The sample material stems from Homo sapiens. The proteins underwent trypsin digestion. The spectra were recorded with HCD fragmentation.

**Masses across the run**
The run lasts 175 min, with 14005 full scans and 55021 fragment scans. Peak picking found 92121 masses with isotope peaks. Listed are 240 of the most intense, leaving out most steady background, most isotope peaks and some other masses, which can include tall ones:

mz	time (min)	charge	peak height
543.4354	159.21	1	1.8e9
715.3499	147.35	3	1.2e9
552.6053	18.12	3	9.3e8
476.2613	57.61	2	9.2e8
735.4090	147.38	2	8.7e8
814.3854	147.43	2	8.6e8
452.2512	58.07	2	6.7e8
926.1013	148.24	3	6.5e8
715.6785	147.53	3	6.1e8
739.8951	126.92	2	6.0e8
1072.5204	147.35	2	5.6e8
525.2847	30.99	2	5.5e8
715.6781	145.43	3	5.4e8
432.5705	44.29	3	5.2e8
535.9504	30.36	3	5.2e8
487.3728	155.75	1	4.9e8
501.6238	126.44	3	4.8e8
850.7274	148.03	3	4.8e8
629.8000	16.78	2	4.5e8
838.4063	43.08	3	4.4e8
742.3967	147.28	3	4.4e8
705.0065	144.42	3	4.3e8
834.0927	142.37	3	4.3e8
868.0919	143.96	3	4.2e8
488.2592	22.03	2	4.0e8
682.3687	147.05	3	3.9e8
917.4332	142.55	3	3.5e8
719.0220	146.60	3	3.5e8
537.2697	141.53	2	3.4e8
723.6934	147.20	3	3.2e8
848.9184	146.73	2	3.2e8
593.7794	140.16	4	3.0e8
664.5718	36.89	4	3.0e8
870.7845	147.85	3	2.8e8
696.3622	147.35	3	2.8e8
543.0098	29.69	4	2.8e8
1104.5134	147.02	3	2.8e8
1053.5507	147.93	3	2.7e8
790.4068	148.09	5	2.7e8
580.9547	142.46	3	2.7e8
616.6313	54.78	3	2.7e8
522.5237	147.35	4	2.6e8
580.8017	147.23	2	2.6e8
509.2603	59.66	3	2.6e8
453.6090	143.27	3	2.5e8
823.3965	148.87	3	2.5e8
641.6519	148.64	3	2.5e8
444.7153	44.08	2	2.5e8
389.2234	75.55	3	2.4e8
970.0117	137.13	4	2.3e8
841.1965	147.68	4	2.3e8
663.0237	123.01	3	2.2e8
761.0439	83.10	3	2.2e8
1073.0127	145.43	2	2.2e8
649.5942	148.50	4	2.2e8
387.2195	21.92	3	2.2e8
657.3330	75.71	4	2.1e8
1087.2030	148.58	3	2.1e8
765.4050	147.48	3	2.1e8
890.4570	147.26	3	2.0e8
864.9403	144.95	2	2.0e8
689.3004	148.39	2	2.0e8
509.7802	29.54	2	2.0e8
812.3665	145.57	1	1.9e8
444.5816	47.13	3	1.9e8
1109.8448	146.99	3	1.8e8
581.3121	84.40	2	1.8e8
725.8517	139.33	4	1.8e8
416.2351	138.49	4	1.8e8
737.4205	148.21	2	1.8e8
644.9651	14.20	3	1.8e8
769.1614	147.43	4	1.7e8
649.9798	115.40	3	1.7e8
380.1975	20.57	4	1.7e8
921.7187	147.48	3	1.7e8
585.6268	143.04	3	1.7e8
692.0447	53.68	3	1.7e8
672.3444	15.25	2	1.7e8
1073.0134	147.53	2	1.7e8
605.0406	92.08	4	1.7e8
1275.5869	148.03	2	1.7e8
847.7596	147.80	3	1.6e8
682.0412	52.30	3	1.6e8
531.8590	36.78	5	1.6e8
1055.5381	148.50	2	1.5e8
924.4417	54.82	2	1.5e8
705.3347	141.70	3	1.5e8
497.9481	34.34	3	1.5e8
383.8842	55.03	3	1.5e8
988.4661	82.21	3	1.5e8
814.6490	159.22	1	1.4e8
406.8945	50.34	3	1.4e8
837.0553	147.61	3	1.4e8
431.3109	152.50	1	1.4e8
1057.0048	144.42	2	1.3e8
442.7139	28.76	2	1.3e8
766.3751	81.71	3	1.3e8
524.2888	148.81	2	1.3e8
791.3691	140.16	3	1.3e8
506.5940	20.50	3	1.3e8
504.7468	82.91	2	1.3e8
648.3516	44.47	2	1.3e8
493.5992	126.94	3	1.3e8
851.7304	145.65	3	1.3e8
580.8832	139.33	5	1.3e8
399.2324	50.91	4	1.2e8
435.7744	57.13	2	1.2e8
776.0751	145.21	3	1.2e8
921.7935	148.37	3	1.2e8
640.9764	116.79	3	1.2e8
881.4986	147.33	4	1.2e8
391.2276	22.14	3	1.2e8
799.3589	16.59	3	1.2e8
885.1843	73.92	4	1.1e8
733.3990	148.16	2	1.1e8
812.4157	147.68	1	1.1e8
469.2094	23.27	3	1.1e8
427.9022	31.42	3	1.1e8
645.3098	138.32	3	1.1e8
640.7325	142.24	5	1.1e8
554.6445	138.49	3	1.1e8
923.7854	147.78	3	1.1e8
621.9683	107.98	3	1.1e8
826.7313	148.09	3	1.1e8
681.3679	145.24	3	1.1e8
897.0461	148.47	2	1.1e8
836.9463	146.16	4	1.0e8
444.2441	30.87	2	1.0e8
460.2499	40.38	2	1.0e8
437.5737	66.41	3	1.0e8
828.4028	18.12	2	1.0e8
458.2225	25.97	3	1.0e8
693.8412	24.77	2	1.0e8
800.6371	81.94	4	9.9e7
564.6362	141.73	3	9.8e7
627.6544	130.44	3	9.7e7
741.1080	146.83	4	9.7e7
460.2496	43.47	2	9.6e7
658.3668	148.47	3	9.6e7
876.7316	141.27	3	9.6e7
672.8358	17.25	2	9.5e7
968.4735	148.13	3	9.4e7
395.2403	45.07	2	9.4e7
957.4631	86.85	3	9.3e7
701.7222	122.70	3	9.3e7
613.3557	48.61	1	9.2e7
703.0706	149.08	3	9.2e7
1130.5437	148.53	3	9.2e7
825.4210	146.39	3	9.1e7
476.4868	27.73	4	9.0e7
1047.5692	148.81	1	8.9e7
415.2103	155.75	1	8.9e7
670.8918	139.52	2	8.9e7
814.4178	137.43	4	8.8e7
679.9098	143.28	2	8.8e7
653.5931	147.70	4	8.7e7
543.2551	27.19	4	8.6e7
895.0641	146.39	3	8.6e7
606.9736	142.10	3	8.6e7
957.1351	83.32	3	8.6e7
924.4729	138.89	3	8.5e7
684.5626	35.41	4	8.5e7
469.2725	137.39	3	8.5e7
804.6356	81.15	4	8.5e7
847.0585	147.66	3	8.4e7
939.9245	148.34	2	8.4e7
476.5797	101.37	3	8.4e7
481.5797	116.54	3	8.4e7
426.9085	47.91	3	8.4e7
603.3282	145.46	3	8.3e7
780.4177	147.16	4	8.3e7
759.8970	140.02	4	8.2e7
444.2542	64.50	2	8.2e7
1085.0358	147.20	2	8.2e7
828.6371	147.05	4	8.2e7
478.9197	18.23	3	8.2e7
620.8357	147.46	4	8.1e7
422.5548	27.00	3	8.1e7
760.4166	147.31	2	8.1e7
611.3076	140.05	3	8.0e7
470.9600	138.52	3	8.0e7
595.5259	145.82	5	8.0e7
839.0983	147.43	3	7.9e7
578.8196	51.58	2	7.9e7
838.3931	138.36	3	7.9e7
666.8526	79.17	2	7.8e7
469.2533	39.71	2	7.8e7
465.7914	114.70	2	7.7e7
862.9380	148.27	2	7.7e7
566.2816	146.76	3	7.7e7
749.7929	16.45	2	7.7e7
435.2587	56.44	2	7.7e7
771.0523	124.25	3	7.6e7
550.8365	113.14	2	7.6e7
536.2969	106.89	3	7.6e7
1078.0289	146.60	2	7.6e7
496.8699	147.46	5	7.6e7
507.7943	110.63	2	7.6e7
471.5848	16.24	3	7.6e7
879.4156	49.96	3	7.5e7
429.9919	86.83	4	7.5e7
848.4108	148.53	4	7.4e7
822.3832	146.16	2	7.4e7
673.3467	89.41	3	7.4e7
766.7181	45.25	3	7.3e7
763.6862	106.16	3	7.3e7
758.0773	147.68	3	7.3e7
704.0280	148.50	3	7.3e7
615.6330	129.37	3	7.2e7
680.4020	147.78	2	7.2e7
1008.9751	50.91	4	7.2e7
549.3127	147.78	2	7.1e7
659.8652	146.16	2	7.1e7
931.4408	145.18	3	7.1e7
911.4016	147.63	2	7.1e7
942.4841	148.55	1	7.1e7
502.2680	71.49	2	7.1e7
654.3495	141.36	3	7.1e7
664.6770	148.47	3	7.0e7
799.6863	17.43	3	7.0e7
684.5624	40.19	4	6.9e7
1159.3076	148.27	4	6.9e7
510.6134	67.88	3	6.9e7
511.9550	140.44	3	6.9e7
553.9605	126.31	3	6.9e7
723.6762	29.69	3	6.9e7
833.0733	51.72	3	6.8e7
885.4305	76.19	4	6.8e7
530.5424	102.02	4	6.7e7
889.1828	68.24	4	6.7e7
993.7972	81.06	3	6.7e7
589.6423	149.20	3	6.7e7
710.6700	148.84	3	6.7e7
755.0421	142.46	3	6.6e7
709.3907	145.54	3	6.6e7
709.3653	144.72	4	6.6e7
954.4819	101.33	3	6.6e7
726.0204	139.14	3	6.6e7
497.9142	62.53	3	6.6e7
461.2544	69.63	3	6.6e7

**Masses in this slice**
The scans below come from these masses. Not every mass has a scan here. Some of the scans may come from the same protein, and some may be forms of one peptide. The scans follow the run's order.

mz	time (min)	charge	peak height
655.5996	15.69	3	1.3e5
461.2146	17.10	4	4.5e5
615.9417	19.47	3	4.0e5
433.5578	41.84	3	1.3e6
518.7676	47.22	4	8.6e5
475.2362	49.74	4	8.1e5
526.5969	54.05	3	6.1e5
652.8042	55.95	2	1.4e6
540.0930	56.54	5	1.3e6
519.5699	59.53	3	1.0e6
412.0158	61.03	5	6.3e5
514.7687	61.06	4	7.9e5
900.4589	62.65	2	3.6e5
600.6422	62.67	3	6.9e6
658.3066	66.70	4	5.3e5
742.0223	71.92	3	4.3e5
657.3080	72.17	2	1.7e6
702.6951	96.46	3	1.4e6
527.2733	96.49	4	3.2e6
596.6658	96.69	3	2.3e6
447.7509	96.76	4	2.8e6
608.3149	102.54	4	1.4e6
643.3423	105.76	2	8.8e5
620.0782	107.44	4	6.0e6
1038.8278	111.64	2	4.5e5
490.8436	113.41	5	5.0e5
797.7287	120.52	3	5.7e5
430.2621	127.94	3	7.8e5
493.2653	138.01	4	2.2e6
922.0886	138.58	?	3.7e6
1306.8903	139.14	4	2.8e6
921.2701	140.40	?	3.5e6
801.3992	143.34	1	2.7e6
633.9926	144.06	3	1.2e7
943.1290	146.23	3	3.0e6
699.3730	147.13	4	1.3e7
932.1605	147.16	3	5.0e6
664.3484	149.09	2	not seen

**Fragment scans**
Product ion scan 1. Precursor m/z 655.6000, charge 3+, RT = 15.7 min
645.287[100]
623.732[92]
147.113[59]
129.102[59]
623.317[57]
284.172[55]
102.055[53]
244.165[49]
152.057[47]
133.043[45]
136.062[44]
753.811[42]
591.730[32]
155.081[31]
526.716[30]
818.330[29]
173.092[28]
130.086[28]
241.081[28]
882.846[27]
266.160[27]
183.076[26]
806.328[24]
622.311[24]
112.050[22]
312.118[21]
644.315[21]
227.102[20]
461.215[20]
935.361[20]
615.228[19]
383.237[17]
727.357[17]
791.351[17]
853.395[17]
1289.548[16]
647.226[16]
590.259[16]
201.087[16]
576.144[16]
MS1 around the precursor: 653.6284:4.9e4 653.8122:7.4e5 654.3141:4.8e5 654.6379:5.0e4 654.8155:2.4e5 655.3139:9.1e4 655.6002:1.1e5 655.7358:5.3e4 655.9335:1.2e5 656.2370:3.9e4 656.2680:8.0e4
ID: EAEEGC[+57.0215]PEKESEEGC[+57.0215]PK
Confidence: confident
Not ruled out: nothing close
From: 17S U2 SnRNP complex component HTATSF1 (HTATSF1, O43719)
Peak labels: 147.113 = y1; 244.165 = y2; 461.215 = y4; 590.259 = y5; 806.328 = y7; 935.361 = y8; 1289.548 = y11; 645.287 = y11²⁺; 753.811 = y13²⁺; 818.330 = y14²⁺; 882.846 = y15²⁺; 201.087 = b2; 129.102 = y1-H2O; 130.086 = y1-NH3; 183.076 = b2-H2O; 312.118 = b3-H2O; 615.228 = b11-NH3²⁺; 102.055 = a1; 173.092 = a2; 227.102 = internal PE; 133.043 = imm C(cam)

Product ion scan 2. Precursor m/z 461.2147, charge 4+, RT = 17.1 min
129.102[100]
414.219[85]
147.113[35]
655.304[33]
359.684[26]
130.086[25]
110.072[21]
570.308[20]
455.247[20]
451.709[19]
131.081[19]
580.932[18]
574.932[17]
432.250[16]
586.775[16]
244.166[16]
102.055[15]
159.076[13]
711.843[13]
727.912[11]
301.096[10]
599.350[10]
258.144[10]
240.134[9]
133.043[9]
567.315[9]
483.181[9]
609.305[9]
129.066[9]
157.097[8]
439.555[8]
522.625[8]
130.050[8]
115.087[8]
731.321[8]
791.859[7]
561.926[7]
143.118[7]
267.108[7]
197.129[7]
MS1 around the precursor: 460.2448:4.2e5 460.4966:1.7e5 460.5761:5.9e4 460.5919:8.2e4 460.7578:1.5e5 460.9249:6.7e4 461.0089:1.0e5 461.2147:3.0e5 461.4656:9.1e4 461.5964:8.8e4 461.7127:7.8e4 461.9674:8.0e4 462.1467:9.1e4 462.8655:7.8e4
ID: TGTC[+57.0215]IHETDARGHC[+57.0215]VK
Confidence: confident
Not ruled out: nothing close
From: Putative E3 ubiquitin-protein ligase UNKL (UNKL, Q9H9P5)
Peak labels: 147.113 = y1; 414.219 = y7²⁺; 586.775 = y10²⁺; 655.304 = y11²⁺; 711.843 = y12²⁺; 791.859 = y13²⁺; 561.926 = y14³⁺; 580.932 = y15³⁺; 159.076 = b2; 129.102 = y1-H2O; 130.086 = y1-NH3; 131.081 = a2; 267.108 = internal HE; 483.181 = internal HETD; 102.055 = imm E; 110.072 = imm H; 133.043 = imm C(cam)

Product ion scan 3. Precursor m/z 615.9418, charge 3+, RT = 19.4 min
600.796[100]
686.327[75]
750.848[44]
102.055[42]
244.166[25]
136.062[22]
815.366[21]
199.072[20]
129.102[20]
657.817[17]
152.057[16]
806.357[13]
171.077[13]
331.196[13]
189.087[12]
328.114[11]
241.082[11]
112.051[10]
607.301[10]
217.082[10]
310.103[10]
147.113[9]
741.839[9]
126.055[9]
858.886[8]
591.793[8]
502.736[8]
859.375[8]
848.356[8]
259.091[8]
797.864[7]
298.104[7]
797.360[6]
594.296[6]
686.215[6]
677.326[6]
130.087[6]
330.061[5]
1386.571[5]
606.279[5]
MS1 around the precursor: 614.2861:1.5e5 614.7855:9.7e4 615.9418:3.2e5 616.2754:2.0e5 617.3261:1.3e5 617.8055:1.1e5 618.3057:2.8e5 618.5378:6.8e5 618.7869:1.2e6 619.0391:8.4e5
ID: ESEEGNPVRGSEEDSPK
Confidence: confident
Not ruled out: nothing close
From: 17S U2 SnRNP complex component HTATSF1 (HTATSF1, O43719)
Peak labels: 147.113 = y1; 244.166 = y2; 331.196 = y3; 848.356 = y8; 502.736 = y9²⁺; 600.796 = y11²⁺; 657.817 = y12²⁺; 686.327 = y13²⁺; 750.848 = y14²⁺; 815.366 = y15²⁺; 858.886 = y16²⁺; 217.082 = b2; 129.102 = y1-H2O; 130.087 = y1-NH3; 591.793 = y11-H2O²⁺; 677.326 = y13-H2O²⁺; 741.839 = y14-H2O²⁺; 806.357 = y15-H2O²⁺; 199.072 = b2-H2O; 328.114 = b3-H2O; 102.055 = a1; 189.087 = a2; 241.082 = internal EE-H2O; 259.091 = internal EE

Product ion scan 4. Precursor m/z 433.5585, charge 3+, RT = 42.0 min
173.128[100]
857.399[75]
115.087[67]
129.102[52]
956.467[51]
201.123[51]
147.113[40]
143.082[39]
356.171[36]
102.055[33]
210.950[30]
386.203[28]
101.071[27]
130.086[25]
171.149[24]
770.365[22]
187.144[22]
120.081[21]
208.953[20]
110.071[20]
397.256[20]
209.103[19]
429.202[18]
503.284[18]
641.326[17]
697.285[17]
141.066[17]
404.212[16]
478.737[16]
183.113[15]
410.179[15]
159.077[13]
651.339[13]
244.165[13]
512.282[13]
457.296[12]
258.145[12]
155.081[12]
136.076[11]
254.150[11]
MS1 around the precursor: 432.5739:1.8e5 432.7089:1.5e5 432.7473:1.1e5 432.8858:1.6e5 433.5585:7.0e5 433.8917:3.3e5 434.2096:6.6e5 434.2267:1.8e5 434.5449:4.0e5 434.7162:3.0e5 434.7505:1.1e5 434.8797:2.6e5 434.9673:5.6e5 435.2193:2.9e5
ID: AATVVSEEDHLK
Confidence: confident
Not ruled out: nothing close
From: Ryanodine receptor 2 (RYR2, Q92736)
Peak labels: 147.113 = y1; 397.256 = y3; 512.282 = y4; 641.326 = y5; 770.365 = y6; 857.399 = y7; 429.202 = y7²⁺; 956.467 = y8; 478.737 = y8²⁺; 143.082 = b2; 129.102 = y1-H2O; 130.086 = y1-NH3; 115.087 = a2; 102.055 = imm E; 110.071 = imm H

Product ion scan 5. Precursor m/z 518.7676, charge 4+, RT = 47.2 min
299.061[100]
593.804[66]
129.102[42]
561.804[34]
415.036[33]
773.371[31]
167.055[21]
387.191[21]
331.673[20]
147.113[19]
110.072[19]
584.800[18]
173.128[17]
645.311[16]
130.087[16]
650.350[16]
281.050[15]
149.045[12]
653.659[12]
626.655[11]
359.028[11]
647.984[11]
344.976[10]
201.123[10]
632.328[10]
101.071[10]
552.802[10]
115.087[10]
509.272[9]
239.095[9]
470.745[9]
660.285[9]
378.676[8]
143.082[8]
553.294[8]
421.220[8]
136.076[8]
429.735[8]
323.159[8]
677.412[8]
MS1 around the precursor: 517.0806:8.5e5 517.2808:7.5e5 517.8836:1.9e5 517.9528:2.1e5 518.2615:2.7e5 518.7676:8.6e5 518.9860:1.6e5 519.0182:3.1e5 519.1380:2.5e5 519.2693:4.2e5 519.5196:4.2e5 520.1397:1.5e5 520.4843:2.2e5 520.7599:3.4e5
ID: LC[+57.0215]RTNQIGTVNDRLM[+15.9949]HK
Confidence: probable
Not ruled out: nothing close
From: IST1 homolog (IST1, P53990)
Peak labels: 147.113 = y1; 593.804 = y10²⁺; 650.350 = y11²⁺; 653.659 = y16³⁺; 645.311 = b5; 323.159 = b5²⁺; 773.371 = b6; 387.191 = b6²⁺; 129.102 = y1-H2O; 130.087 = y1-NH3; 561.804 = y10-CH4SO²⁺; 584.800 = y10-H2O²⁺; 378.676 = b6-NH3²⁺; 101.071 = imm Q; 110.072 = imm H

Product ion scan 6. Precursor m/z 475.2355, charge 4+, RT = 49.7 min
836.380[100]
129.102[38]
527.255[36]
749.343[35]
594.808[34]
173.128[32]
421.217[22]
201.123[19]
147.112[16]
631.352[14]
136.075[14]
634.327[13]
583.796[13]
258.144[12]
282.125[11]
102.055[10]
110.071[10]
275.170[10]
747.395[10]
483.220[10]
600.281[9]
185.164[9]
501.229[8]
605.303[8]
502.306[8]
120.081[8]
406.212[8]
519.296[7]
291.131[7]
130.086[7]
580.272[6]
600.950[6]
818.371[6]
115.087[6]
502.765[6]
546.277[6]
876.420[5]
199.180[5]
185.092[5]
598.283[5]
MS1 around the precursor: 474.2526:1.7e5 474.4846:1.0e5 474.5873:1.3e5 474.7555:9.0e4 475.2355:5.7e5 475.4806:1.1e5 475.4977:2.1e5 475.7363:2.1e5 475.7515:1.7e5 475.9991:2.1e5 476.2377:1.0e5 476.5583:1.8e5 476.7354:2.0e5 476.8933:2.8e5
ID: KQESPIREGNQEEPEK
Confidence: possible
Not ruled out: nothing close
From: Testis-expressed protein 54 (TEX54, A0A1B0GVG6), if the peptide is right
Peak labels: 147.112 = y1; 634.327 = b11²⁺; 876.420 = b15²⁺; 129.102 = y1-H2O; 130.086 = y1-NH3; 258.144 = y2-H2O; 120.081 = b2-H2O²⁺; 185.092 = b3-NH3²⁺; 102.055 = imm E

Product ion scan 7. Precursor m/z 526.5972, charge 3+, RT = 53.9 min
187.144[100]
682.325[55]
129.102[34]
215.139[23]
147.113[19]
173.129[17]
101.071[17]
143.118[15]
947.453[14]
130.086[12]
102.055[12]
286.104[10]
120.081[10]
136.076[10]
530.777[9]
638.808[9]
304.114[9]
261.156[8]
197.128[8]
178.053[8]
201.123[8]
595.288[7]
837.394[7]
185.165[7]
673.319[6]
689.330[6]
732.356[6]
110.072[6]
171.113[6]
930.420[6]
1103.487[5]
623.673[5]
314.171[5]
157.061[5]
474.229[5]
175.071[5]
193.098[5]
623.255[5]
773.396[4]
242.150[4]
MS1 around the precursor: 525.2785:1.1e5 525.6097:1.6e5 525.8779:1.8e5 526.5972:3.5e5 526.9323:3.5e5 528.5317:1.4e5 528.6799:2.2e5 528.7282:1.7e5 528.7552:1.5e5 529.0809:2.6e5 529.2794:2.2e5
ID: TLSSELSQARDENK
Confidence: confident
Not ruled out: nothing close
From: Ezrin (EZR, P15311)
Peak labels: 147.113 = y1; 261.156 = y2; 732.356 = y6; 947.453 = y8; 474.229 = y8²⁺; 530.777 = y9²⁺; 595.288 = y10²⁺; 638.808 = y11²⁺; 682.325 = y12²⁺; 215.139 = b2; 129.102 = y1-H2O; 130.086 = y1-NH3; 930.420 = y8-NH3; 673.319 = y12-H2O²⁺; 197.128 = b2-H2O; 187.144 = a2; 157.061 = internal SS-H2O; 173.129 = internal LS-CO; 175.071 = internal SS; 201.123 = internal LS; 286.104 = internal SSE-H2O; 304.114 = internal SSE; 101.071 = imm Q; 102.055 = imm E

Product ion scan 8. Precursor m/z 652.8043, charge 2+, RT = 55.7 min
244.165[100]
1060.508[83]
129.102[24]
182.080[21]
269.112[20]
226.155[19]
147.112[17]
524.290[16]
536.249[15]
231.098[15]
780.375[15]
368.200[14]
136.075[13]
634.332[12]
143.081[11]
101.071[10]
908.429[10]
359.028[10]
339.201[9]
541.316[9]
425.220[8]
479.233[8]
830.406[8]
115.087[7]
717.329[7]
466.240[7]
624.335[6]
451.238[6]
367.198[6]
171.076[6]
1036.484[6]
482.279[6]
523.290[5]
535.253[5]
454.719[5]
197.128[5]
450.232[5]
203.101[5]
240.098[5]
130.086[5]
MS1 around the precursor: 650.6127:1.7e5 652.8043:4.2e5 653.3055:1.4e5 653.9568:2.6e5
ID: AAVSHWQQQSY
Confidence: confident
Not ruled out: nothing close
From: Catenin beta-1 (CTNNB1, P35222)
Peak labels: 182.080 = y1; 269.112 = y2; 143.081 = b2; 466.240 = b5; 780.375 = b7; 908.429 = b8; 454.719 = b8²⁺; 1036.484 = b9; 115.087 = a2; 101.071 = imm Q; 136.075 = imm Y

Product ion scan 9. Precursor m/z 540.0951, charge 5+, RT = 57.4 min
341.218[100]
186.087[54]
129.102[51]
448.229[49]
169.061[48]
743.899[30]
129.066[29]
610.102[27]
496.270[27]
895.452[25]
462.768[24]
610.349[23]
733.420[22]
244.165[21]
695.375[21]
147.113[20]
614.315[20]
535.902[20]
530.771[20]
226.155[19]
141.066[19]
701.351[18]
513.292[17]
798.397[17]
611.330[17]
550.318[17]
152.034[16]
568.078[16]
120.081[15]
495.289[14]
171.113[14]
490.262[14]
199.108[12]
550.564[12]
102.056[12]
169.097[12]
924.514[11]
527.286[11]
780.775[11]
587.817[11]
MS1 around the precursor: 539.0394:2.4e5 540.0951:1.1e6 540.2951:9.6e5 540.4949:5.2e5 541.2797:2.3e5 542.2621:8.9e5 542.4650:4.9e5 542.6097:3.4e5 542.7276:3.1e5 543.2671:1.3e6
ID: no peptide assigned

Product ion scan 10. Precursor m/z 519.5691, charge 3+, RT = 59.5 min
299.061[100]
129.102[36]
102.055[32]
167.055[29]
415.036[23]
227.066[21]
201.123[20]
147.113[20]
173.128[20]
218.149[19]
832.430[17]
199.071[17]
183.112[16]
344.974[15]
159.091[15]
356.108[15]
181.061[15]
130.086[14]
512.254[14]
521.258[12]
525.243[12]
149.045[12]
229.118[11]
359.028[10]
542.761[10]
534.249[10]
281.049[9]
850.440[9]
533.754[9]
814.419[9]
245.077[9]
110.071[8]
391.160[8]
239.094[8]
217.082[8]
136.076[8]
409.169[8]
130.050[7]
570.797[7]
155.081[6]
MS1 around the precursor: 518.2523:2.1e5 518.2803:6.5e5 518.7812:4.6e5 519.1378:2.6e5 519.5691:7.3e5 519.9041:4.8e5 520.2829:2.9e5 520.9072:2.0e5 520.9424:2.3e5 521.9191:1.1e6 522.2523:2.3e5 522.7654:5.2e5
ID: EDEVEEWQHR[+0.9840]AK
Confidence: possible
Not ruled out: nothing close
From: Ezrin (EZR, P15311), if the peptide is right
Peak labels: 147.113 = y1; 218.149 = y2; 542.761 = y8²⁺; 245.077 = b2; 129.102 = y1-H2O; 130.086 = y1-NH3; 201.123 = y2-NH3; 533.754 = y8-H2O²⁺; 534.249 = y8-NH3²⁺; 227.066 = b2-H2O; 356.108 = b3-H2O; 102.055 = a1; 217.082 = a2; 110.071 = imm H; 159.091 = imm W

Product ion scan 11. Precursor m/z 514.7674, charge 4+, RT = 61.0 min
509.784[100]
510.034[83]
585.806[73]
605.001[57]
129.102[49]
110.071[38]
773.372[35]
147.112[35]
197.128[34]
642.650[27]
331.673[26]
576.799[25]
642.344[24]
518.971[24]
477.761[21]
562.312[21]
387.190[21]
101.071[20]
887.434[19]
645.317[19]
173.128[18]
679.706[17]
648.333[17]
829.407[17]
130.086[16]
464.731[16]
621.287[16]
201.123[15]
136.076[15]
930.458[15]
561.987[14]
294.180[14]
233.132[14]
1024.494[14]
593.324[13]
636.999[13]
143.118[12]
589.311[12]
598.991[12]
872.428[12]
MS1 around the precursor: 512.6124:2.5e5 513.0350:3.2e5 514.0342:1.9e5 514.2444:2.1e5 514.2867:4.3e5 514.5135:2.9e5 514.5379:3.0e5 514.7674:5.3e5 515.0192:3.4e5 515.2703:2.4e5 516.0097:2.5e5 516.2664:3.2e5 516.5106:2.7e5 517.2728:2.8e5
Compared with scan 5, this peptide measures about 16.00 Da lighter. Recurring here: that scan's b5, b6, b6²⁺ and y1. Moved by the same mass, divided by the ion's charge: that scan's y10²⁺ to 585.806, y11²⁺ to 642.344, y16³⁺ to 648.333.
ID: LC[+57.0215]RTNQIGTVNDRLMHK
Confidence: probable
Not ruled out: nothing close
From: IST1 homolog (IST1, P53990)
Peak labels: 147.112 = y1; 585.806 = y10²⁺; 642.344 = y11²⁺; 648.333 = y16³⁺; 645.317 = b5; 773.372 = b6; 387.190 = b6²⁺; 129.102 = y1-H2O; 130.086 = y1-NH3; 576.799 = y10-H2O²⁺; 101.071 = imm Q; 110.071 = imm H

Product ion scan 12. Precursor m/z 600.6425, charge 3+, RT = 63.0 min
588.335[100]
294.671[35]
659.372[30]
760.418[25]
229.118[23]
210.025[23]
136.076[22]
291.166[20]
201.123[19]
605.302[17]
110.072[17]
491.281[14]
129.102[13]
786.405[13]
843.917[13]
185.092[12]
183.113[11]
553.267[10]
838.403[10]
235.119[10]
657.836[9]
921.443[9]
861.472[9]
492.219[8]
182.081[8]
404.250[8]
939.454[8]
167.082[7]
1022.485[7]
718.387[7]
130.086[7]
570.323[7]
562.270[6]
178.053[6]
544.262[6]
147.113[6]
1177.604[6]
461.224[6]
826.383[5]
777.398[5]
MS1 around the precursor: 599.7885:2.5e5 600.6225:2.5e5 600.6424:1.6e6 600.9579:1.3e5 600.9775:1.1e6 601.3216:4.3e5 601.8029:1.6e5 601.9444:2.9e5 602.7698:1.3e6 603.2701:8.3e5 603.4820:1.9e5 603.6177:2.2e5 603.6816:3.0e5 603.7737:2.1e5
ID: LDSGIHSGATTTAPSLSGK
Confidence: confident
Not ruled out: nothing close
From: Catenin beta-1 (CTNNB1, P35222)
Peak labels: 147.113 = y1; 291.166 = y3; 404.250 = y4; 491.281 = y5; 588.335 = y6; 294.671 = y6²⁺; 659.372 = y7; 760.418 = y8; 861.472 = y9; 1177.604 = y13; 657.836 = y14²⁺; 786.405 = y17²⁺; 843.917 = y18²⁺; 229.118 = b2; 838.403 = b9; 939.454 = b10; 129.102 = y1-H2O; 130.086 = y1-NH3; 570.323 = y6-H2O; 777.398 = y17-H2O²⁺; 605.302 = b6-H2O; 921.443 = b10-H2O; 461.224 = b10-H2O²⁺; 1022.485 = b11-H2O; 562.270 = b12-H2O²⁺; 201.123 = a2; 167.082 = internal PS-H2O; 185.092 = internal PS; 110.072 = imm H

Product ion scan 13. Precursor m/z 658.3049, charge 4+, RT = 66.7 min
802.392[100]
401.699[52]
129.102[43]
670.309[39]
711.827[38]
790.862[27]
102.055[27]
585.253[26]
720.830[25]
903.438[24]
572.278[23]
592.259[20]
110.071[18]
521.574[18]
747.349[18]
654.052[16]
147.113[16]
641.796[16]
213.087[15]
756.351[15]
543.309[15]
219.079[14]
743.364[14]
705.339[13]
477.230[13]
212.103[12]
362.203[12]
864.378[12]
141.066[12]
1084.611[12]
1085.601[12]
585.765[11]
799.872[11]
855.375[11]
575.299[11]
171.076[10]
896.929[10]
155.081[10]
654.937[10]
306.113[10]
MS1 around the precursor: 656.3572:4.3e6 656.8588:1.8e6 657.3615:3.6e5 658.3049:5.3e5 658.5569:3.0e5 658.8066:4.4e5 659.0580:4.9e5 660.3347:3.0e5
ID: KAVTDTHEN[+0.9840]GDLGTASETPLDDGASK
Confidence: probable
Not ruled out: nothing close
From: Golgi-associated PDZ and coiled-coil motif-containing protein (GOPC, Q9HD26)
Peak labels: 147.113 = y1; 362.203 = y4; 477.230 = y5; 592.259 = y6; 705.339 = y7; 802.392 = y8; 401.699 = y8²⁺; 903.438 = y9; 585.253 = b11²⁺; 641.796 = b12²⁺; 670.309 = b13²⁺; 720.830 = b14²⁺; 756.351 = b15²⁺; 799.872 = b16²⁺; 864.378 = b17²⁺; 129.102 = y1-H2O; 711.827 = b14-H2O²⁺; 747.349 = b15-H2O²⁺; 790.862 = b16-H2O²⁺; 855.375 = b17-H2O²⁺; 654.052 = parent-NH3⁴⁺; 102.055 = imm E; 110.071 = imm H

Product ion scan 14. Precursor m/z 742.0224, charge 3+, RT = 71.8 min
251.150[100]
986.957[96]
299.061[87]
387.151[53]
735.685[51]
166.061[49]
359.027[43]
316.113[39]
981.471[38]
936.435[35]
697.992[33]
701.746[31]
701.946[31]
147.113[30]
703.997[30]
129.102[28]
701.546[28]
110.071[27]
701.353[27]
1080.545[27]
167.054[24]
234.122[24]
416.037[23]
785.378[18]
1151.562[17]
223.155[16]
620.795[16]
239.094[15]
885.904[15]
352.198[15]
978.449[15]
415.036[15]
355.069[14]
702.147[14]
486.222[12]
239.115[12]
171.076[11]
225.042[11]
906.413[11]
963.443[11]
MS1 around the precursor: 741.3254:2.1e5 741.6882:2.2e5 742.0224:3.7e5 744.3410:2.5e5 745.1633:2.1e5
ID: IHTTSDGMSSISERDLASSTK isolated at M+1
Confidence: possible
Not ruled out: nothing close
From: Neurobeachin (NBEA, Q8NFP9), if the peptide is right
Peak labels: 147.113 = y1; 885.904 = y17²⁺; 936.435 = y18²⁺; 986.957 = y19²⁺; 703.997 = y20³⁺; 251.150 = b2; 352.198 = b3; 129.102 = y1-H2O; 978.449 = y19-NH3²⁺; 223.155 = a2; 735.685 = parent-H2O³⁺; 110.071 = imm H

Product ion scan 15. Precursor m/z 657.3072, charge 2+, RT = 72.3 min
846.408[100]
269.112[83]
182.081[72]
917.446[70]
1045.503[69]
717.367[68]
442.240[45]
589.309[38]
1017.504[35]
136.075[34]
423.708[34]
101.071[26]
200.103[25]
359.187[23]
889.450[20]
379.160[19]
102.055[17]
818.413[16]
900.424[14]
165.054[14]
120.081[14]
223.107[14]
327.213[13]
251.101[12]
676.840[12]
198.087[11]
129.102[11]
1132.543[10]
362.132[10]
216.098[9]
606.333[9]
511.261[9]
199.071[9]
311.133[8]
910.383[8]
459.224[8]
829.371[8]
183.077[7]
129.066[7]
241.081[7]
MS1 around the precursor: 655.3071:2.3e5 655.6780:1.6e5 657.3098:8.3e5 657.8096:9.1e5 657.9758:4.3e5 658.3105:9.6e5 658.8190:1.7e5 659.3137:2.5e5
ID: RAVDFQEAQSY
Confidence: confident
Not ruled out: nothing close
From: Ras-related protein Rab-5A (RAB5A, P20339)
Peak labels: 182.081 = y1; 269.112 = y2; 327.213 = b3; 442.240 = b4; 589.309 = b5; 717.367 = b6; 359.187 = b6²⁺; 846.408 = b7; 423.708 = b7²⁺; 917.446 = b8; 459.224 = b8²⁺; 1045.503 = b9; 1132.543 = b10; 251.101 = y2-H2O; 379.160 = y3-H2O; 900.424 = b8-NH3; 818.413 = a7; 889.450 = a8; 1017.504 = a9; 198.087 = internal QS-H2O; 200.103 = internal AQ; 216.098 = internal QS; 101.071 = imm Q; 102.055 = imm E; 120.081 = imm F; 136.075 = imm Y

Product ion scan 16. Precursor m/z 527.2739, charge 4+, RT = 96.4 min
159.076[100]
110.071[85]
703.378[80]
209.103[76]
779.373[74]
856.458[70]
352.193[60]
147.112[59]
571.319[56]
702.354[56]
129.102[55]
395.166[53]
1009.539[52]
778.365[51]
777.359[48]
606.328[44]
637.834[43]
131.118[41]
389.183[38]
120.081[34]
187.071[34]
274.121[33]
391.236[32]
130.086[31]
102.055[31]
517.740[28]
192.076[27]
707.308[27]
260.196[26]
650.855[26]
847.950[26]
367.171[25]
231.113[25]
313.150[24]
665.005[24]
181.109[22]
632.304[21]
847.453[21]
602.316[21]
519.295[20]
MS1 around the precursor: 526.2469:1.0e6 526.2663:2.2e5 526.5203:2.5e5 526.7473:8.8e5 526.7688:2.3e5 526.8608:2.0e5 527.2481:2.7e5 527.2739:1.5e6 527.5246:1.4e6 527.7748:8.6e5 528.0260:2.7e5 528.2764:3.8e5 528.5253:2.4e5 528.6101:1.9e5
ID: DAAHPTNVQRLAEPSQMLK
Confidence: confident
Not ruled out: nothing close
From: Catenin beta-1 (CTNNB1, P35222)
Peak labels: 147.112 = y1; 260.196 = y2; 391.236 = y3; 519.295 = y4; 606.328 = y5; 703.378 = y6; 352.193 = y6²⁺; 650.855 = y11²⁺; 856.458 = y15²⁺; 187.071 = b2; 395.166 = b4; 707.308 = b7; 602.316 = b11²⁺; 637.834 = b12²⁺; 702.354 = b13²⁺; 129.102 = y1-H2O; 130.086 = y1-NH3; 847.453 = y15-H2O²⁺; 847.950 = y15-NH3²⁺; 159.076 = a2; 367.171 = a4; 181.109 = internal AH-CO; 209.103 = internal AH; 313.150 = internal PTN; 102.055 = imm E; 110.071 = imm H

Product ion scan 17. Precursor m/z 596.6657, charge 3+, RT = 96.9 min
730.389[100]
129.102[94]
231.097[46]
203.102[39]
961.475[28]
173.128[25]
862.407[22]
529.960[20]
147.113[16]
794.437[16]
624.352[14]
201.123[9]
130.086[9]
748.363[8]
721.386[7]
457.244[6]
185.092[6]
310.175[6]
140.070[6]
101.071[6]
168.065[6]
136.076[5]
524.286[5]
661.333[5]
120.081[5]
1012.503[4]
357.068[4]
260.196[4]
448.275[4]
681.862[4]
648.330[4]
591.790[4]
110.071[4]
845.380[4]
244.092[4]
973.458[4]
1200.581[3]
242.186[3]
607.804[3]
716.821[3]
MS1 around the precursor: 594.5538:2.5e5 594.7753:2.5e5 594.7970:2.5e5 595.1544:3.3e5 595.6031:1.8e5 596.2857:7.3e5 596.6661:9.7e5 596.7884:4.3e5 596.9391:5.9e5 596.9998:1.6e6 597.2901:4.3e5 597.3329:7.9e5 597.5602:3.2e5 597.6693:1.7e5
ID: SLKPDSVRSQLETSLK
Confidence: confident
Not ruled out: nothing close
From: Aflatoxin B1 aldehyde reductase member 2 (AKR7A2, O43488) (or a close relative)
Peak labels: 147.113 = y1; 260.196 = y2; 448.275 = y4; 624.352 = y11²⁺; 681.862 = y12²⁺; 730.389 = y13²⁺; 794.437 = y14²⁺; 529.960 = y14³⁺; 201.123 = b2; 721.386 = b13²⁺; 129.102 = y1-H2O; 130.086 = y1-NH3; 242.186 = y2-H2O; 173.128 = a2; 101.071 = imm Q

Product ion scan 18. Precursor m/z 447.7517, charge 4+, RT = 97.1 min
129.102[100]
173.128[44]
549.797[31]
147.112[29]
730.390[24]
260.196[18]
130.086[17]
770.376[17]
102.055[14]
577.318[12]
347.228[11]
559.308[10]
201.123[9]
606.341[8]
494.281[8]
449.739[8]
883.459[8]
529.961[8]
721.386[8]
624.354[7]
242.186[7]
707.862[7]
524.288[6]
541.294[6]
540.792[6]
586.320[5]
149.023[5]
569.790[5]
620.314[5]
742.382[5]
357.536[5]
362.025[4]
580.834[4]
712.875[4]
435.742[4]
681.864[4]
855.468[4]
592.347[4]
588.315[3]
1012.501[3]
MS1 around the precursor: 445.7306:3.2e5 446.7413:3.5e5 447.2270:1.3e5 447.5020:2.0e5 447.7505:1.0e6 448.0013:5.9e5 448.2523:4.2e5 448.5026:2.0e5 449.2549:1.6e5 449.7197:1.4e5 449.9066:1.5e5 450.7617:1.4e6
Same neutral mass as scan 17, at another charge and at about the same time. The peaks in common include that scan's b2, b13²⁺, y1, y2, y11²⁺, y12²⁺, y13²⁺ and y14³⁺.
ID: SLKPDSVRSQLETSLK
Confidence: confident
Not ruled out: nothing close
From: Aflatoxin B1 aldehyde reductase member 2 (AKR7A2, O43488) (or a close relative)
Peak labels: 147.112 = y1; 260.196 = y2; 347.228 = y3; 577.318 = y5; 580.834 = y10²⁺; 624.354 = y11²⁺; 681.864 = y12²⁺; 730.390 = y13²⁺; 529.961 = y14³⁺; 201.123 = b2; 541.294 = b5; 549.797 = b10²⁺; 606.341 = b11²⁺; 721.386 = b13²⁺; 129.102 = y1-H2O; 130.086 = y1-NH3; 242.186 = y2-H2O; 559.308 = y5-H2O; 540.792 = b10-H2O²⁺; 712.875 = b13-NH3²⁺; 173.128 = a2; 102.055 = imm E

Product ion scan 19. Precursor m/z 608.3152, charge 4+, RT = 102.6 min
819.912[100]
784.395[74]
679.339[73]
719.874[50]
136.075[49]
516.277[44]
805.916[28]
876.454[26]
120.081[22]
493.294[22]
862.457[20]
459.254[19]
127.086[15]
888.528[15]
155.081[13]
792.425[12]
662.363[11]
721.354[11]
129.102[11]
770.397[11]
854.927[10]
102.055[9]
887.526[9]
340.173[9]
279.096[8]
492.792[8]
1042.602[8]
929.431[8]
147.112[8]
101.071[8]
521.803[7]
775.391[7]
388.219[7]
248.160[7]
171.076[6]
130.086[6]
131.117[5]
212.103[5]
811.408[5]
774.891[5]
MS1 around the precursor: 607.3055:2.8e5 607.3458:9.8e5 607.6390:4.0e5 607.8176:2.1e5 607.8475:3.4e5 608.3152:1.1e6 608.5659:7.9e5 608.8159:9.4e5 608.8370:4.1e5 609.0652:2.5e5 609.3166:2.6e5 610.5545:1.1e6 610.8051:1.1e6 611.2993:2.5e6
ID: AAPRTFLRPSPEDEAIYGPNTK
Confidence: probable
Not ruled out: nothing close
From: Tight junction protein 2 (TJP2, Q9UDY2)
Peak labels: 147.112 = y1; 248.160 = y2; 459.254 = y4; 516.277 = y5; 679.339 = y6; 340.173 = y6²⁺; 792.425 = y7; 662.363 = b12²⁺; 719.874 = b13²⁺; 784.395 = b14²⁺; 819.912 = b15²⁺; 876.454 = b16²⁺; 129.102 = y1-H2O; 130.086 = y1-NH3; 775.391 = y7-NH3; 811.408 = b15-NH3²⁺; 127.086 = internal GP-CO; 155.081 = internal GP; 212.103 = internal PN; 102.055 = imm E; 120.081 = imm F; 136.075 = imm Y

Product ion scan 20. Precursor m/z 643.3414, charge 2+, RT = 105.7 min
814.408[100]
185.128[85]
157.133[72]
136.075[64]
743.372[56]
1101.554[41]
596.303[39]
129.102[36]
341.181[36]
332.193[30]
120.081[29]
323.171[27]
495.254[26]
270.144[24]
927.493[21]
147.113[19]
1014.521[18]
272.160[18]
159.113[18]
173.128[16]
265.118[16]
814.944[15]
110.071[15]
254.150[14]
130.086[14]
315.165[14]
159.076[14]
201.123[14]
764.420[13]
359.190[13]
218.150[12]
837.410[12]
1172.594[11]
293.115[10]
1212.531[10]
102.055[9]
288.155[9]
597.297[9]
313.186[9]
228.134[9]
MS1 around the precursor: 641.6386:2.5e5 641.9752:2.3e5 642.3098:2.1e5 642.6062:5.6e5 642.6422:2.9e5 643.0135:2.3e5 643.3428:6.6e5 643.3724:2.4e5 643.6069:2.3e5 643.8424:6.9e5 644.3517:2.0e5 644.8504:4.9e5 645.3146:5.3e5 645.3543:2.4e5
ID: LASSIAFTYNAK
Confidence: confident
Not ruled out: nothing close
From: Neurobeachin (NBEA, Q8NFP9)
Peak labels: 147.113 = y1; 218.150 = y2; 332.193 = y3; 495.254 = y4; 596.303 = y5; 743.372 = y6; 814.408 = y7; 927.493 = y8; 1014.521 = y9; 1101.554 = y10; 1172.594 = y11; 185.128 = b2; 272.160 = b3; 359.190 = b4; 129.102 = y1-H2O; 130.086 = y1-NH3; 201.123 = y2-NH3; 315.165 = y3-NH3; 254.150 = b3-H2O; 341.181 = b4-H2O; 157.133 = a2; 159.076 = internal AS; 265.118 = internal TY; 270.144 = internal SSI-H2O; 288.155 = internal SSI; 120.081 = imm F; 136.075 = imm Y

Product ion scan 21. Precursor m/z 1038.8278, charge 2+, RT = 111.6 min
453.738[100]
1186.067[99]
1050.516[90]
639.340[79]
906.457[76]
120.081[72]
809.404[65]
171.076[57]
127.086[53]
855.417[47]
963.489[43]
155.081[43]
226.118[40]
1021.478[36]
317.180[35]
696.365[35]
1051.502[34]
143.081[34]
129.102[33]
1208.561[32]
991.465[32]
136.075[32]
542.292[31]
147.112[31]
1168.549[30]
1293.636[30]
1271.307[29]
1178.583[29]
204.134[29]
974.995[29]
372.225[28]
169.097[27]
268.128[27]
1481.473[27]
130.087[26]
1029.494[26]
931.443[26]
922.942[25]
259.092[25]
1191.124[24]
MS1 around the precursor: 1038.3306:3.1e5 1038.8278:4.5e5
ID: none found

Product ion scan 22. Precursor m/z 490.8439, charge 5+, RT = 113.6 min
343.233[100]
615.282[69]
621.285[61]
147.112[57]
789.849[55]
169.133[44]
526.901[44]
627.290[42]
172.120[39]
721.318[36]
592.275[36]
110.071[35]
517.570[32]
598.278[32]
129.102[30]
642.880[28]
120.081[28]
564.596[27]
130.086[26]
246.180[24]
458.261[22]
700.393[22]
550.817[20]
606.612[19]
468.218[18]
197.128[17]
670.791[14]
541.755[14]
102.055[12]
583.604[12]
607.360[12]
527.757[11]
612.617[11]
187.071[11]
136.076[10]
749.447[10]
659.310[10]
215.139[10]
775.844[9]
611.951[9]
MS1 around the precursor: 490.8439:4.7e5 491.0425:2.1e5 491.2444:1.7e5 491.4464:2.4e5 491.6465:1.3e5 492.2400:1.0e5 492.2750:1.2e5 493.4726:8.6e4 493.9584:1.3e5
ID: SYRGDREAFEETHLTSLDPVK
Confidence: confident
Not ruled out: nothing close
From: Pyridoxine-5'-phosphate oxidase (PNPO, Q9NVS9)
Peak labels: 147.112 = y1; 246.180 = y2; 343.233 = y3; 172.120 = y3²⁺; 458.261 = y4; 468.218 = b8²⁺; 541.755 = b9²⁺; 670.791 = b11²⁺; 721.318 = b12²⁺; 789.849 = b13²⁺; 526.901 = b13³⁺; 564.596 = b14³⁺; 598.278 = b15³⁺; 627.290 = b16³⁺; 129.102 = y1-H2O; 130.086 = y1-NH3; 169.133 = internal PV-CO; 197.128 = internal PV; 215.139 = internal LT; 102.055 = imm E; 110.071 = imm H; 120.081 = imm F; 136.076 = imm Y

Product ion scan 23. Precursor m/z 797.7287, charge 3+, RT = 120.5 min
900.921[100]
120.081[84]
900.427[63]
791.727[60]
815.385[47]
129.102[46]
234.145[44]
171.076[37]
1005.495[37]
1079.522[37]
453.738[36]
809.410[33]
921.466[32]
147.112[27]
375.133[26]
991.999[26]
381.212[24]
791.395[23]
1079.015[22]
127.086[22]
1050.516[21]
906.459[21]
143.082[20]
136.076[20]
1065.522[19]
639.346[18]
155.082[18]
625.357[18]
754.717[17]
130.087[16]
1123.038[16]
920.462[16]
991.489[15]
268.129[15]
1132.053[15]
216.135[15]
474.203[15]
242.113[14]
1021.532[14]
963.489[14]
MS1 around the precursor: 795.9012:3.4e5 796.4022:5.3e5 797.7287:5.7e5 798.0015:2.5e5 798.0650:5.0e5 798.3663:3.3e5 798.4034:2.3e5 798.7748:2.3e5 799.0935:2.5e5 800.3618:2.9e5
ID: EC[+57.0215]GVENIRRAESLN[+0.9840]GNPLFSK
Confidence: unlikely
Not ruled out: nothing close
From: Ferrochelatase, mitochondrial (FECH, P22830), if the peptide is right
Peak labels: 147.112 = y1; 234.145 = y2; 381.212 = y3; 754.717 = y20³⁺; 815.385 = b14²⁺; 900.921 = b16²⁺; 1079.522 = b19²⁺; 1123.038 = b20²⁺; 129.102 = y1-H2O; 130.087 = y1-NH3; 216.135 = y2-H2O; 791.727 = parent-H2O³⁺; 120.081 = imm F

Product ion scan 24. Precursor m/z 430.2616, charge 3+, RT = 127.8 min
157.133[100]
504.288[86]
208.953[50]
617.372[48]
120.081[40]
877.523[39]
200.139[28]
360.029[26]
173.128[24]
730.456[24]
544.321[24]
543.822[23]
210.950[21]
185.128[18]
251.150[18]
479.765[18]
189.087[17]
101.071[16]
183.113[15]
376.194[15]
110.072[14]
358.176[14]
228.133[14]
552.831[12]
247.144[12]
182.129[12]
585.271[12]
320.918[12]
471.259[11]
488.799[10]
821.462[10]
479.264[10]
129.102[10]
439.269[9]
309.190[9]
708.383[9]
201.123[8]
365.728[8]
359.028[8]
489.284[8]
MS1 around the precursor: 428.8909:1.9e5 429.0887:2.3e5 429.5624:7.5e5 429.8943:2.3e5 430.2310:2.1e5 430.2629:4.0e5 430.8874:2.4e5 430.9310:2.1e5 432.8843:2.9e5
ID: AIQVFLLGGSRK
Confidence: confident
Not ruled out: nothing close
From: Laminin subunit alpha-5 (LAMA5, O15230)
Peak labels: 504.288 = y5; 617.372 = y6; 309.190 = y6²⁺; 730.456 = y7; 365.728 = y7²⁺; 877.523 = y8; 439.269 = y8²⁺; 488.799 = y9²⁺; 552.831 = y10²⁺; 185.128 = b2; 129.102 = y1-H2O; 543.822 = y10-H2O²⁺; 544.321 = y10-NH3²⁺; 157.133 = a2; 200.139 = internal QV-CO; 228.133 = internal QV; 247.144 = internal VF; 101.071 = imm Q; 120.081 = imm F

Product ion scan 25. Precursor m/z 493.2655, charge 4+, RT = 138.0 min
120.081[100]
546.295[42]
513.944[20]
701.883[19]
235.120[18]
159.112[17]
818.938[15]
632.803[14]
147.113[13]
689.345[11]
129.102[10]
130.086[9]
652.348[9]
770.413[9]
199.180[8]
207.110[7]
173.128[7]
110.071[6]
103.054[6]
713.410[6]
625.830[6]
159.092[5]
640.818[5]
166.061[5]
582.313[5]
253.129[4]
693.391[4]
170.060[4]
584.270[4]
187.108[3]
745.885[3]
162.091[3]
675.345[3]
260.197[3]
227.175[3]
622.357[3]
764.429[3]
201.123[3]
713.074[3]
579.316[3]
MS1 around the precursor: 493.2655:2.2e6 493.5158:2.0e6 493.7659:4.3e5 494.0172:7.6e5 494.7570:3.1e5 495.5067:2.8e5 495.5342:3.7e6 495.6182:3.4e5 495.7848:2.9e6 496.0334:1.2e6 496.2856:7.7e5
ID: FSVPHVC[+57.0215]ARFGPGGQLIK
Confidence: probable
Not ruled out: nothing close
From: Protein transport protein Sec16A (SEC16A, O15027)
Peak labels: 147.113 = y1; 260.197 = y2; 652.348 = y12²⁺; 701.883 = y13²⁺; 770.413 = y14²⁺; 513.944 = y14³⁺; 818.938 = y15²⁺; 546.295 = y15³⁺; 579.316 = y16³⁺; 129.102 = y1-H2O; 130.086 = y1-NH3; 207.110 = a2; 159.112 = internal SV-CO; 187.108 = internal SV; 199.180 = internal LI-CO; 227.175 = internal LI; 235.120 = internal PH; 110.071 = imm H; 120.081 = imm F

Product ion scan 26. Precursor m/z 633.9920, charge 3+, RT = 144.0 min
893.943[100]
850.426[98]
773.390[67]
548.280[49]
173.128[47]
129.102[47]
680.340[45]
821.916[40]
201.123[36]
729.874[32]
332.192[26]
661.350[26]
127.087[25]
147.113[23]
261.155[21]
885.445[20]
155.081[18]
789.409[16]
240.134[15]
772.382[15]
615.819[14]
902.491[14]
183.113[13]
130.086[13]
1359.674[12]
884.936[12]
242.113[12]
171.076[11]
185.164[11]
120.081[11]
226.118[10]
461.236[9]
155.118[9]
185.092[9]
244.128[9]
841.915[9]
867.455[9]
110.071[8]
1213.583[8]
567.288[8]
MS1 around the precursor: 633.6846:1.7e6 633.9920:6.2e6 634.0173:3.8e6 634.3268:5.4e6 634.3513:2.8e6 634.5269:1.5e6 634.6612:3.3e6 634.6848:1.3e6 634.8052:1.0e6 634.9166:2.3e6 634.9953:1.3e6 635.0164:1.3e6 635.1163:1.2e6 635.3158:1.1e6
ID: LSGPSVEELERELEANK
Confidence: confident
Not ruled out: nothing close
From: Golgi-associated PDZ and coiled-coil motif-containing protein (GOPC, Q9HD26)
Peak labels: 147.113 = y1; 261.155 = y2; 332.192 = y3; 461.236 = y4; 615.819 = y10²⁺; 1359.674 = y11; 680.340 = y11²⁺; 729.874 = y12²⁺; 773.390 = y13²⁺; 821.916 = y14²⁺; 548.280 = y14³⁺; 850.426 = y15²⁺; 567.288 = y15³⁺; 893.943 = y16²⁺; 201.123 = b2; 129.102 = y1-H2O; 130.086 = y1-NH3; 244.128 = y2-NH3; 841.915 = y15-NH3²⁺; 884.936 = y16-H2O²⁺; 183.113 = b2-H2O; 240.134 = b3-H2O; 173.128 = a2; 127.087 = internal GP-CO; 155.081 = internal GP; 185.092 = internal PS; 242.113 = internal SGP; 885.445 = y16-H2O²⁺+i

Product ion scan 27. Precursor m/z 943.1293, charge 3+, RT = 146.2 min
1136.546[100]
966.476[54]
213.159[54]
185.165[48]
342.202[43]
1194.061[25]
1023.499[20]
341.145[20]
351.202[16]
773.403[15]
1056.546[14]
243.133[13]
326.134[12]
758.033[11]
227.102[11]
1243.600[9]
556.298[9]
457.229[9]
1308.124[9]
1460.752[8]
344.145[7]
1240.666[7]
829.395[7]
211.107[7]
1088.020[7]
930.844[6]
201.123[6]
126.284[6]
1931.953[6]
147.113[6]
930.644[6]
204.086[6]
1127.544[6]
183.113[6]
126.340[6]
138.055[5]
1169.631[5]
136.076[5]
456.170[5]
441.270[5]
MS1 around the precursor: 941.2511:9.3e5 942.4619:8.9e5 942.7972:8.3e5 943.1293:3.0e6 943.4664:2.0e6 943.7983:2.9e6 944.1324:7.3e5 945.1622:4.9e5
ID: VLEVDPENPESSAGYAISAYRLDGFK
Confidence: confident
Not ruled out: nothing close
From: Antiviral innate immune response effector IFIT1 (IFIT1, P09914)
Peak labels: 147.113 = y1; 351.202 = y3; 1056.546 = y9; 1169.631 = y10; 1240.666 = y11; 1460.752 = y13; 1931.953 = y18; 966.476 = y18²⁺; 1023.499 = y19²⁺; 1088.020 = y20²⁺; 1136.546 = y21²⁺; 1194.061 = y22²⁺; 1243.600 = y23²⁺; 829.395 = y23³⁺; 1308.124 = y24²⁺; 213.159 = b2; 342.202 = b3; 441.270 = b4; 556.298 = b5; 1127.544 = y21-H2O²⁺; 185.165 = a2; 183.113 = internal IS-H2O; 201.123 = internal IS; 227.102 = internal PE; 243.133 = internal LE; 326.134 = internal EVD-H2O; 341.145 = internal PEN; 344.145 = internal EVD; 456.170 = internal DPEN; 457.229 = internal LEVD; 136.076 = imm Y

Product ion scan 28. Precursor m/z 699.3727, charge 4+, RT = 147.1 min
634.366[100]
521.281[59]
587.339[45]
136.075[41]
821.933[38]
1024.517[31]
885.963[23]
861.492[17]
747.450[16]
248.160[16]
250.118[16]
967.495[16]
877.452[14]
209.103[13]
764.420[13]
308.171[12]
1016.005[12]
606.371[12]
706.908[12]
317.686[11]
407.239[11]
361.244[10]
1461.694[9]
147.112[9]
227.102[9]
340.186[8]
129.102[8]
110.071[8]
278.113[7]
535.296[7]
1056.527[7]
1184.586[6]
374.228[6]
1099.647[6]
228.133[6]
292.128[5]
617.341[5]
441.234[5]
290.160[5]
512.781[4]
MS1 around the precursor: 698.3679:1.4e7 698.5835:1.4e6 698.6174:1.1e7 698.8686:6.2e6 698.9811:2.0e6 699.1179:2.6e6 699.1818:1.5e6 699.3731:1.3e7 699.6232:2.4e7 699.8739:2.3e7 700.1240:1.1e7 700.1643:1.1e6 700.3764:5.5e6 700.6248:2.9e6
ID: HAVVNLINYQDDAELATRAIPELTK
Confidence: confident
Not ruled out: nothing close
From: Catenin beta-1 (CTNNB1, P35222)
Peak labels: 147.112 = y1; 248.160 = y2; 361.244 = y3; 587.339 = y5; 1099.647 = y10; 706.908 = y13²⁺; 764.420 = y14²⁺; 821.933 = y15²⁺; 885.963 = y16²⁺; 967.495 = y17²⁺; 1024.517 = y18²⁺; 209.103 = b2; 308.171 = b3; 407.239 = b4; 521.281 = b5; 634.366 = b6; 317.686 = b6²⁺; 747.450 = b7; 374.228 = b7²⁺; 861.492 = b8; 512.781 = b9²⁺; 129.102 = y1-H2O; 877.452 = y16-NH3²⁺; 1016.005 = y18-NH3²⁺; 290.160 = b3-H2O; 617.341 = b6-NH3; 606.371 = a6; 227.102 = internal PE; 228.133 = internal NL; 250.118 = internal NY-CO; 278.113 = internal NY; 292.128 = internal YQ; 340.186 = internal IPE; 441.234 = internal PELT; 110.071 = imm H; 136.075 = imm Y

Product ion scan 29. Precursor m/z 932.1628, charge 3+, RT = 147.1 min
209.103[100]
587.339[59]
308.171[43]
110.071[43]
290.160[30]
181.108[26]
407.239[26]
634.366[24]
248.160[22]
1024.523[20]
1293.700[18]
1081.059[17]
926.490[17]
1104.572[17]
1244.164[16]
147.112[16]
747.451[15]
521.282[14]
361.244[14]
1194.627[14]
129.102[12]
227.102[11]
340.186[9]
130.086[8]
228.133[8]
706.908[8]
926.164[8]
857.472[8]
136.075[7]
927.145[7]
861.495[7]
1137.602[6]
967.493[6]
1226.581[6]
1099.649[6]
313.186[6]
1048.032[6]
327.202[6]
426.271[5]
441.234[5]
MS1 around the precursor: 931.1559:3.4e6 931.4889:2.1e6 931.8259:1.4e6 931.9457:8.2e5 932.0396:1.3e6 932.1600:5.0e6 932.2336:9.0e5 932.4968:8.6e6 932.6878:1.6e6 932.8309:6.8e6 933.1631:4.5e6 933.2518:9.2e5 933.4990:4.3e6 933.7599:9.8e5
The same neutral mass as scan 28, in a different charge state and at about the same time. Shared peaks include scan 28's y1, y2, y3, y5, y10, y13²⁺, y17²⁺ and y18²⁺.
ID: HAVVNLINYQDDAELATRAIPELTK
Confidence: confident
Not ruled out: nothing close
From: Catenin beta-1 (CTNNB1, P35222)
Peak labels: 147.112 = y1; 248.160 = y2; 361.244 = y3; 587.339 = y5; 1099.649 = y10; 706.908 = y13²⁺; 967.493 = y17²⁺; 1024.523 = y18²⁺; 1081.059 = y19²⁺; 1137.602 = y20²⁺; 1194.627 = y21²⁺; 1244.164 = y22²⁺; 1293.700 = y23²⁺; 209.103 = b2; 308.171 = b3; 407.239 = b4; 521.282 = b5; 634.366 = b6; 747.451 = b7; 861.495 = b8; 1048.032 = b19²⁺; 1104.572 = b20²⁺; 129.102 = y1-H2O; 130.086 = y1-NH3; 290.160 = b3-H2O; 181.108 = a2; 926.164 = parent-H2O³⁺; 926.490 = parent-NH3³⁺; 227.102 = internal PE; 228.133 = internal NL; 313.186 = internal VVN; 327.202 = internal VNL; 340.186 = internal IPE; 426.271 = internal VVNL; 441.234 = internal PELT; 110.071 = imm H; 136.075 = imm Y

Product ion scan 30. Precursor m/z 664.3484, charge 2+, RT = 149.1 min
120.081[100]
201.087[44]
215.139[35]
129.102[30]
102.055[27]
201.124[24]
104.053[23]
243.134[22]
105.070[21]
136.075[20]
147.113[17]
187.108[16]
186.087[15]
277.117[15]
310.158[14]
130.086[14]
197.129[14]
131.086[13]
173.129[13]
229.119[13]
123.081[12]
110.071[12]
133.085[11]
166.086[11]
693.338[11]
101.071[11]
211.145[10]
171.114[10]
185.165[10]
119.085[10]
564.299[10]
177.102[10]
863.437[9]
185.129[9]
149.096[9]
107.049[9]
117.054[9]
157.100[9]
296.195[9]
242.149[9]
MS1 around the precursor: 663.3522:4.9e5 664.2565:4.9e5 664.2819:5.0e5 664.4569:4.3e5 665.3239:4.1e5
ID: unidentified

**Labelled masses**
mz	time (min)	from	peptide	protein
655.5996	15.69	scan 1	EAEEGC[+57.0215]PEKESEEGC[+57.0215]PK	HTATSF1
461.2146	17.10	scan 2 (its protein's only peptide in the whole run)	TGTC[+57.0215]IHETDARGHC[+57.0215]VK	UNKL (rests on one peptide)
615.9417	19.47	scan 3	ESEEGNPVRGSEEDSPK	HTATSF1
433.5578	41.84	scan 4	AATVVSEEDHLK	RYR2
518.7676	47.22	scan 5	LC[+57.0215]RTNQIGTVNDRLM[+15.9949]HK	IST1
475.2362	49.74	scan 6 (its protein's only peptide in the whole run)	KQESPIREGNQEEPEK (uncertain)	TEX54, if the peptide is right (rests on one peptide)
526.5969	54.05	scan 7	TLSSELSQARDENK	EZR
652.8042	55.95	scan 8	AAVSHWQQQSY	CTNNB1
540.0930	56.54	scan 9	not assigned	-
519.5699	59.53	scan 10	EDEVEEWQHR[+0.9840]AK (only a guess)	EZR, if the peptide is right
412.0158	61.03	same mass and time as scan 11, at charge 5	LC[+57.0215]RTNQIGTVNDRLMHK	IST1
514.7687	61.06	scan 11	LC[+57.0215]RTNQIGTVNDRLMHK	IST1
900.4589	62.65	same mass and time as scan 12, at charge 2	LDSGIHSGATTTAPSLSGK	CTNNB1
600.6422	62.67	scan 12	LDSGIHSGATTTAPSLSGK	CTNNB1
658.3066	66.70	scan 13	KAVTDTHEN[+0.9840]GDLGTASETPLDDGASK	GOPC
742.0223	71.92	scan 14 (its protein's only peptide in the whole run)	IHTTSDGMSSISERDLASSTK isolated at M+1 (uncertain)	NBEA, if the peptide is right (rests on one peptide)
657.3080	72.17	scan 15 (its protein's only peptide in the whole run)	RAVDFQEAQSY	RAB5A (rests on one peptide)
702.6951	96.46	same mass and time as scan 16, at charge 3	DAAHPTNVQRLAEPSQMLK	CTNNB1
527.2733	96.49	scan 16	DAAHPTNVQRLAEPSQMLK	CTNNB1
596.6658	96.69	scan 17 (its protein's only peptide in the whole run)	SLKPDSVRSQLETSLK	AKR7A2 (or a close relative) (rests on one peptide)
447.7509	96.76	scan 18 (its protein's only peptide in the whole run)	SLKPDSVRSQLETSLK	AKR7A2 (or a close relative) (rests on one peptide)
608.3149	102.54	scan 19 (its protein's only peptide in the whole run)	AAPRTFLRPSPEDEAIYGPNTK	TJP2 (rests on one peptide)
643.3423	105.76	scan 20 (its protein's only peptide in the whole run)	LASSIAFTYNAK	NBEA (rests on one peptide)
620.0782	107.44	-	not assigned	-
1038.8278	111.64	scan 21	not assigned	-
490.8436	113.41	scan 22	SYRGDREAFEETHLTSLDPVK	PNPO
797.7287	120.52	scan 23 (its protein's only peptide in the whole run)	EC[+57.0215]GVENIRRAESLN[+0.9840]GNPLFSK (only a guess)	FECH, if the peptide is right (rests on one peptide)
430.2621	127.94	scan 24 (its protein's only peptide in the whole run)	AIQVFLLGGSRK	LAMA5 (rests on one peptide)
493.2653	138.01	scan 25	FSVPHVC[+57.0215]ARFGPGGQLIK	SEC16A
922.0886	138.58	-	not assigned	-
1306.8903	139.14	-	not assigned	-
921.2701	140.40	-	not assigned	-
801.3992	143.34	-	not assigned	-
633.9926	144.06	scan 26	LSGPSVEELERELEANK	GOPC
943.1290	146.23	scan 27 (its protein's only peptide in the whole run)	VLEVDPENPESSAGYAISAYRLDGFK	IFIT1 (rests on one peptide)
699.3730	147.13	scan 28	HAVVNLINYQDDAELATRAIPELTK	CTNNB1
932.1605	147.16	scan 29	HAVVNLINYQDDAELATRAIPELTK	CTNNB1
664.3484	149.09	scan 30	not assigned	-

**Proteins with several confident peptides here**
- Scans 1 and 3: 2 peptides of 17S U2 SnRNP complex component HTATSF1 (HTATSF1, O43719). These scans cover residues 457-473 and 484-500 of its 755 residues.
- Scans 8, 12, 16, 28 and 29: 4 peptides of Catenin beta-1 (CTNNB1, P35222). These scans cover residues 20-49 and 115-158 of its 781 residues.
- Scans 13 and 26: 2 peptides of Golgi-associated PDZ and coiled-coil motif-containing protein (GOPC, Q9HD26). These scans cover residues 150-166 and 424-449 of its 462 residues.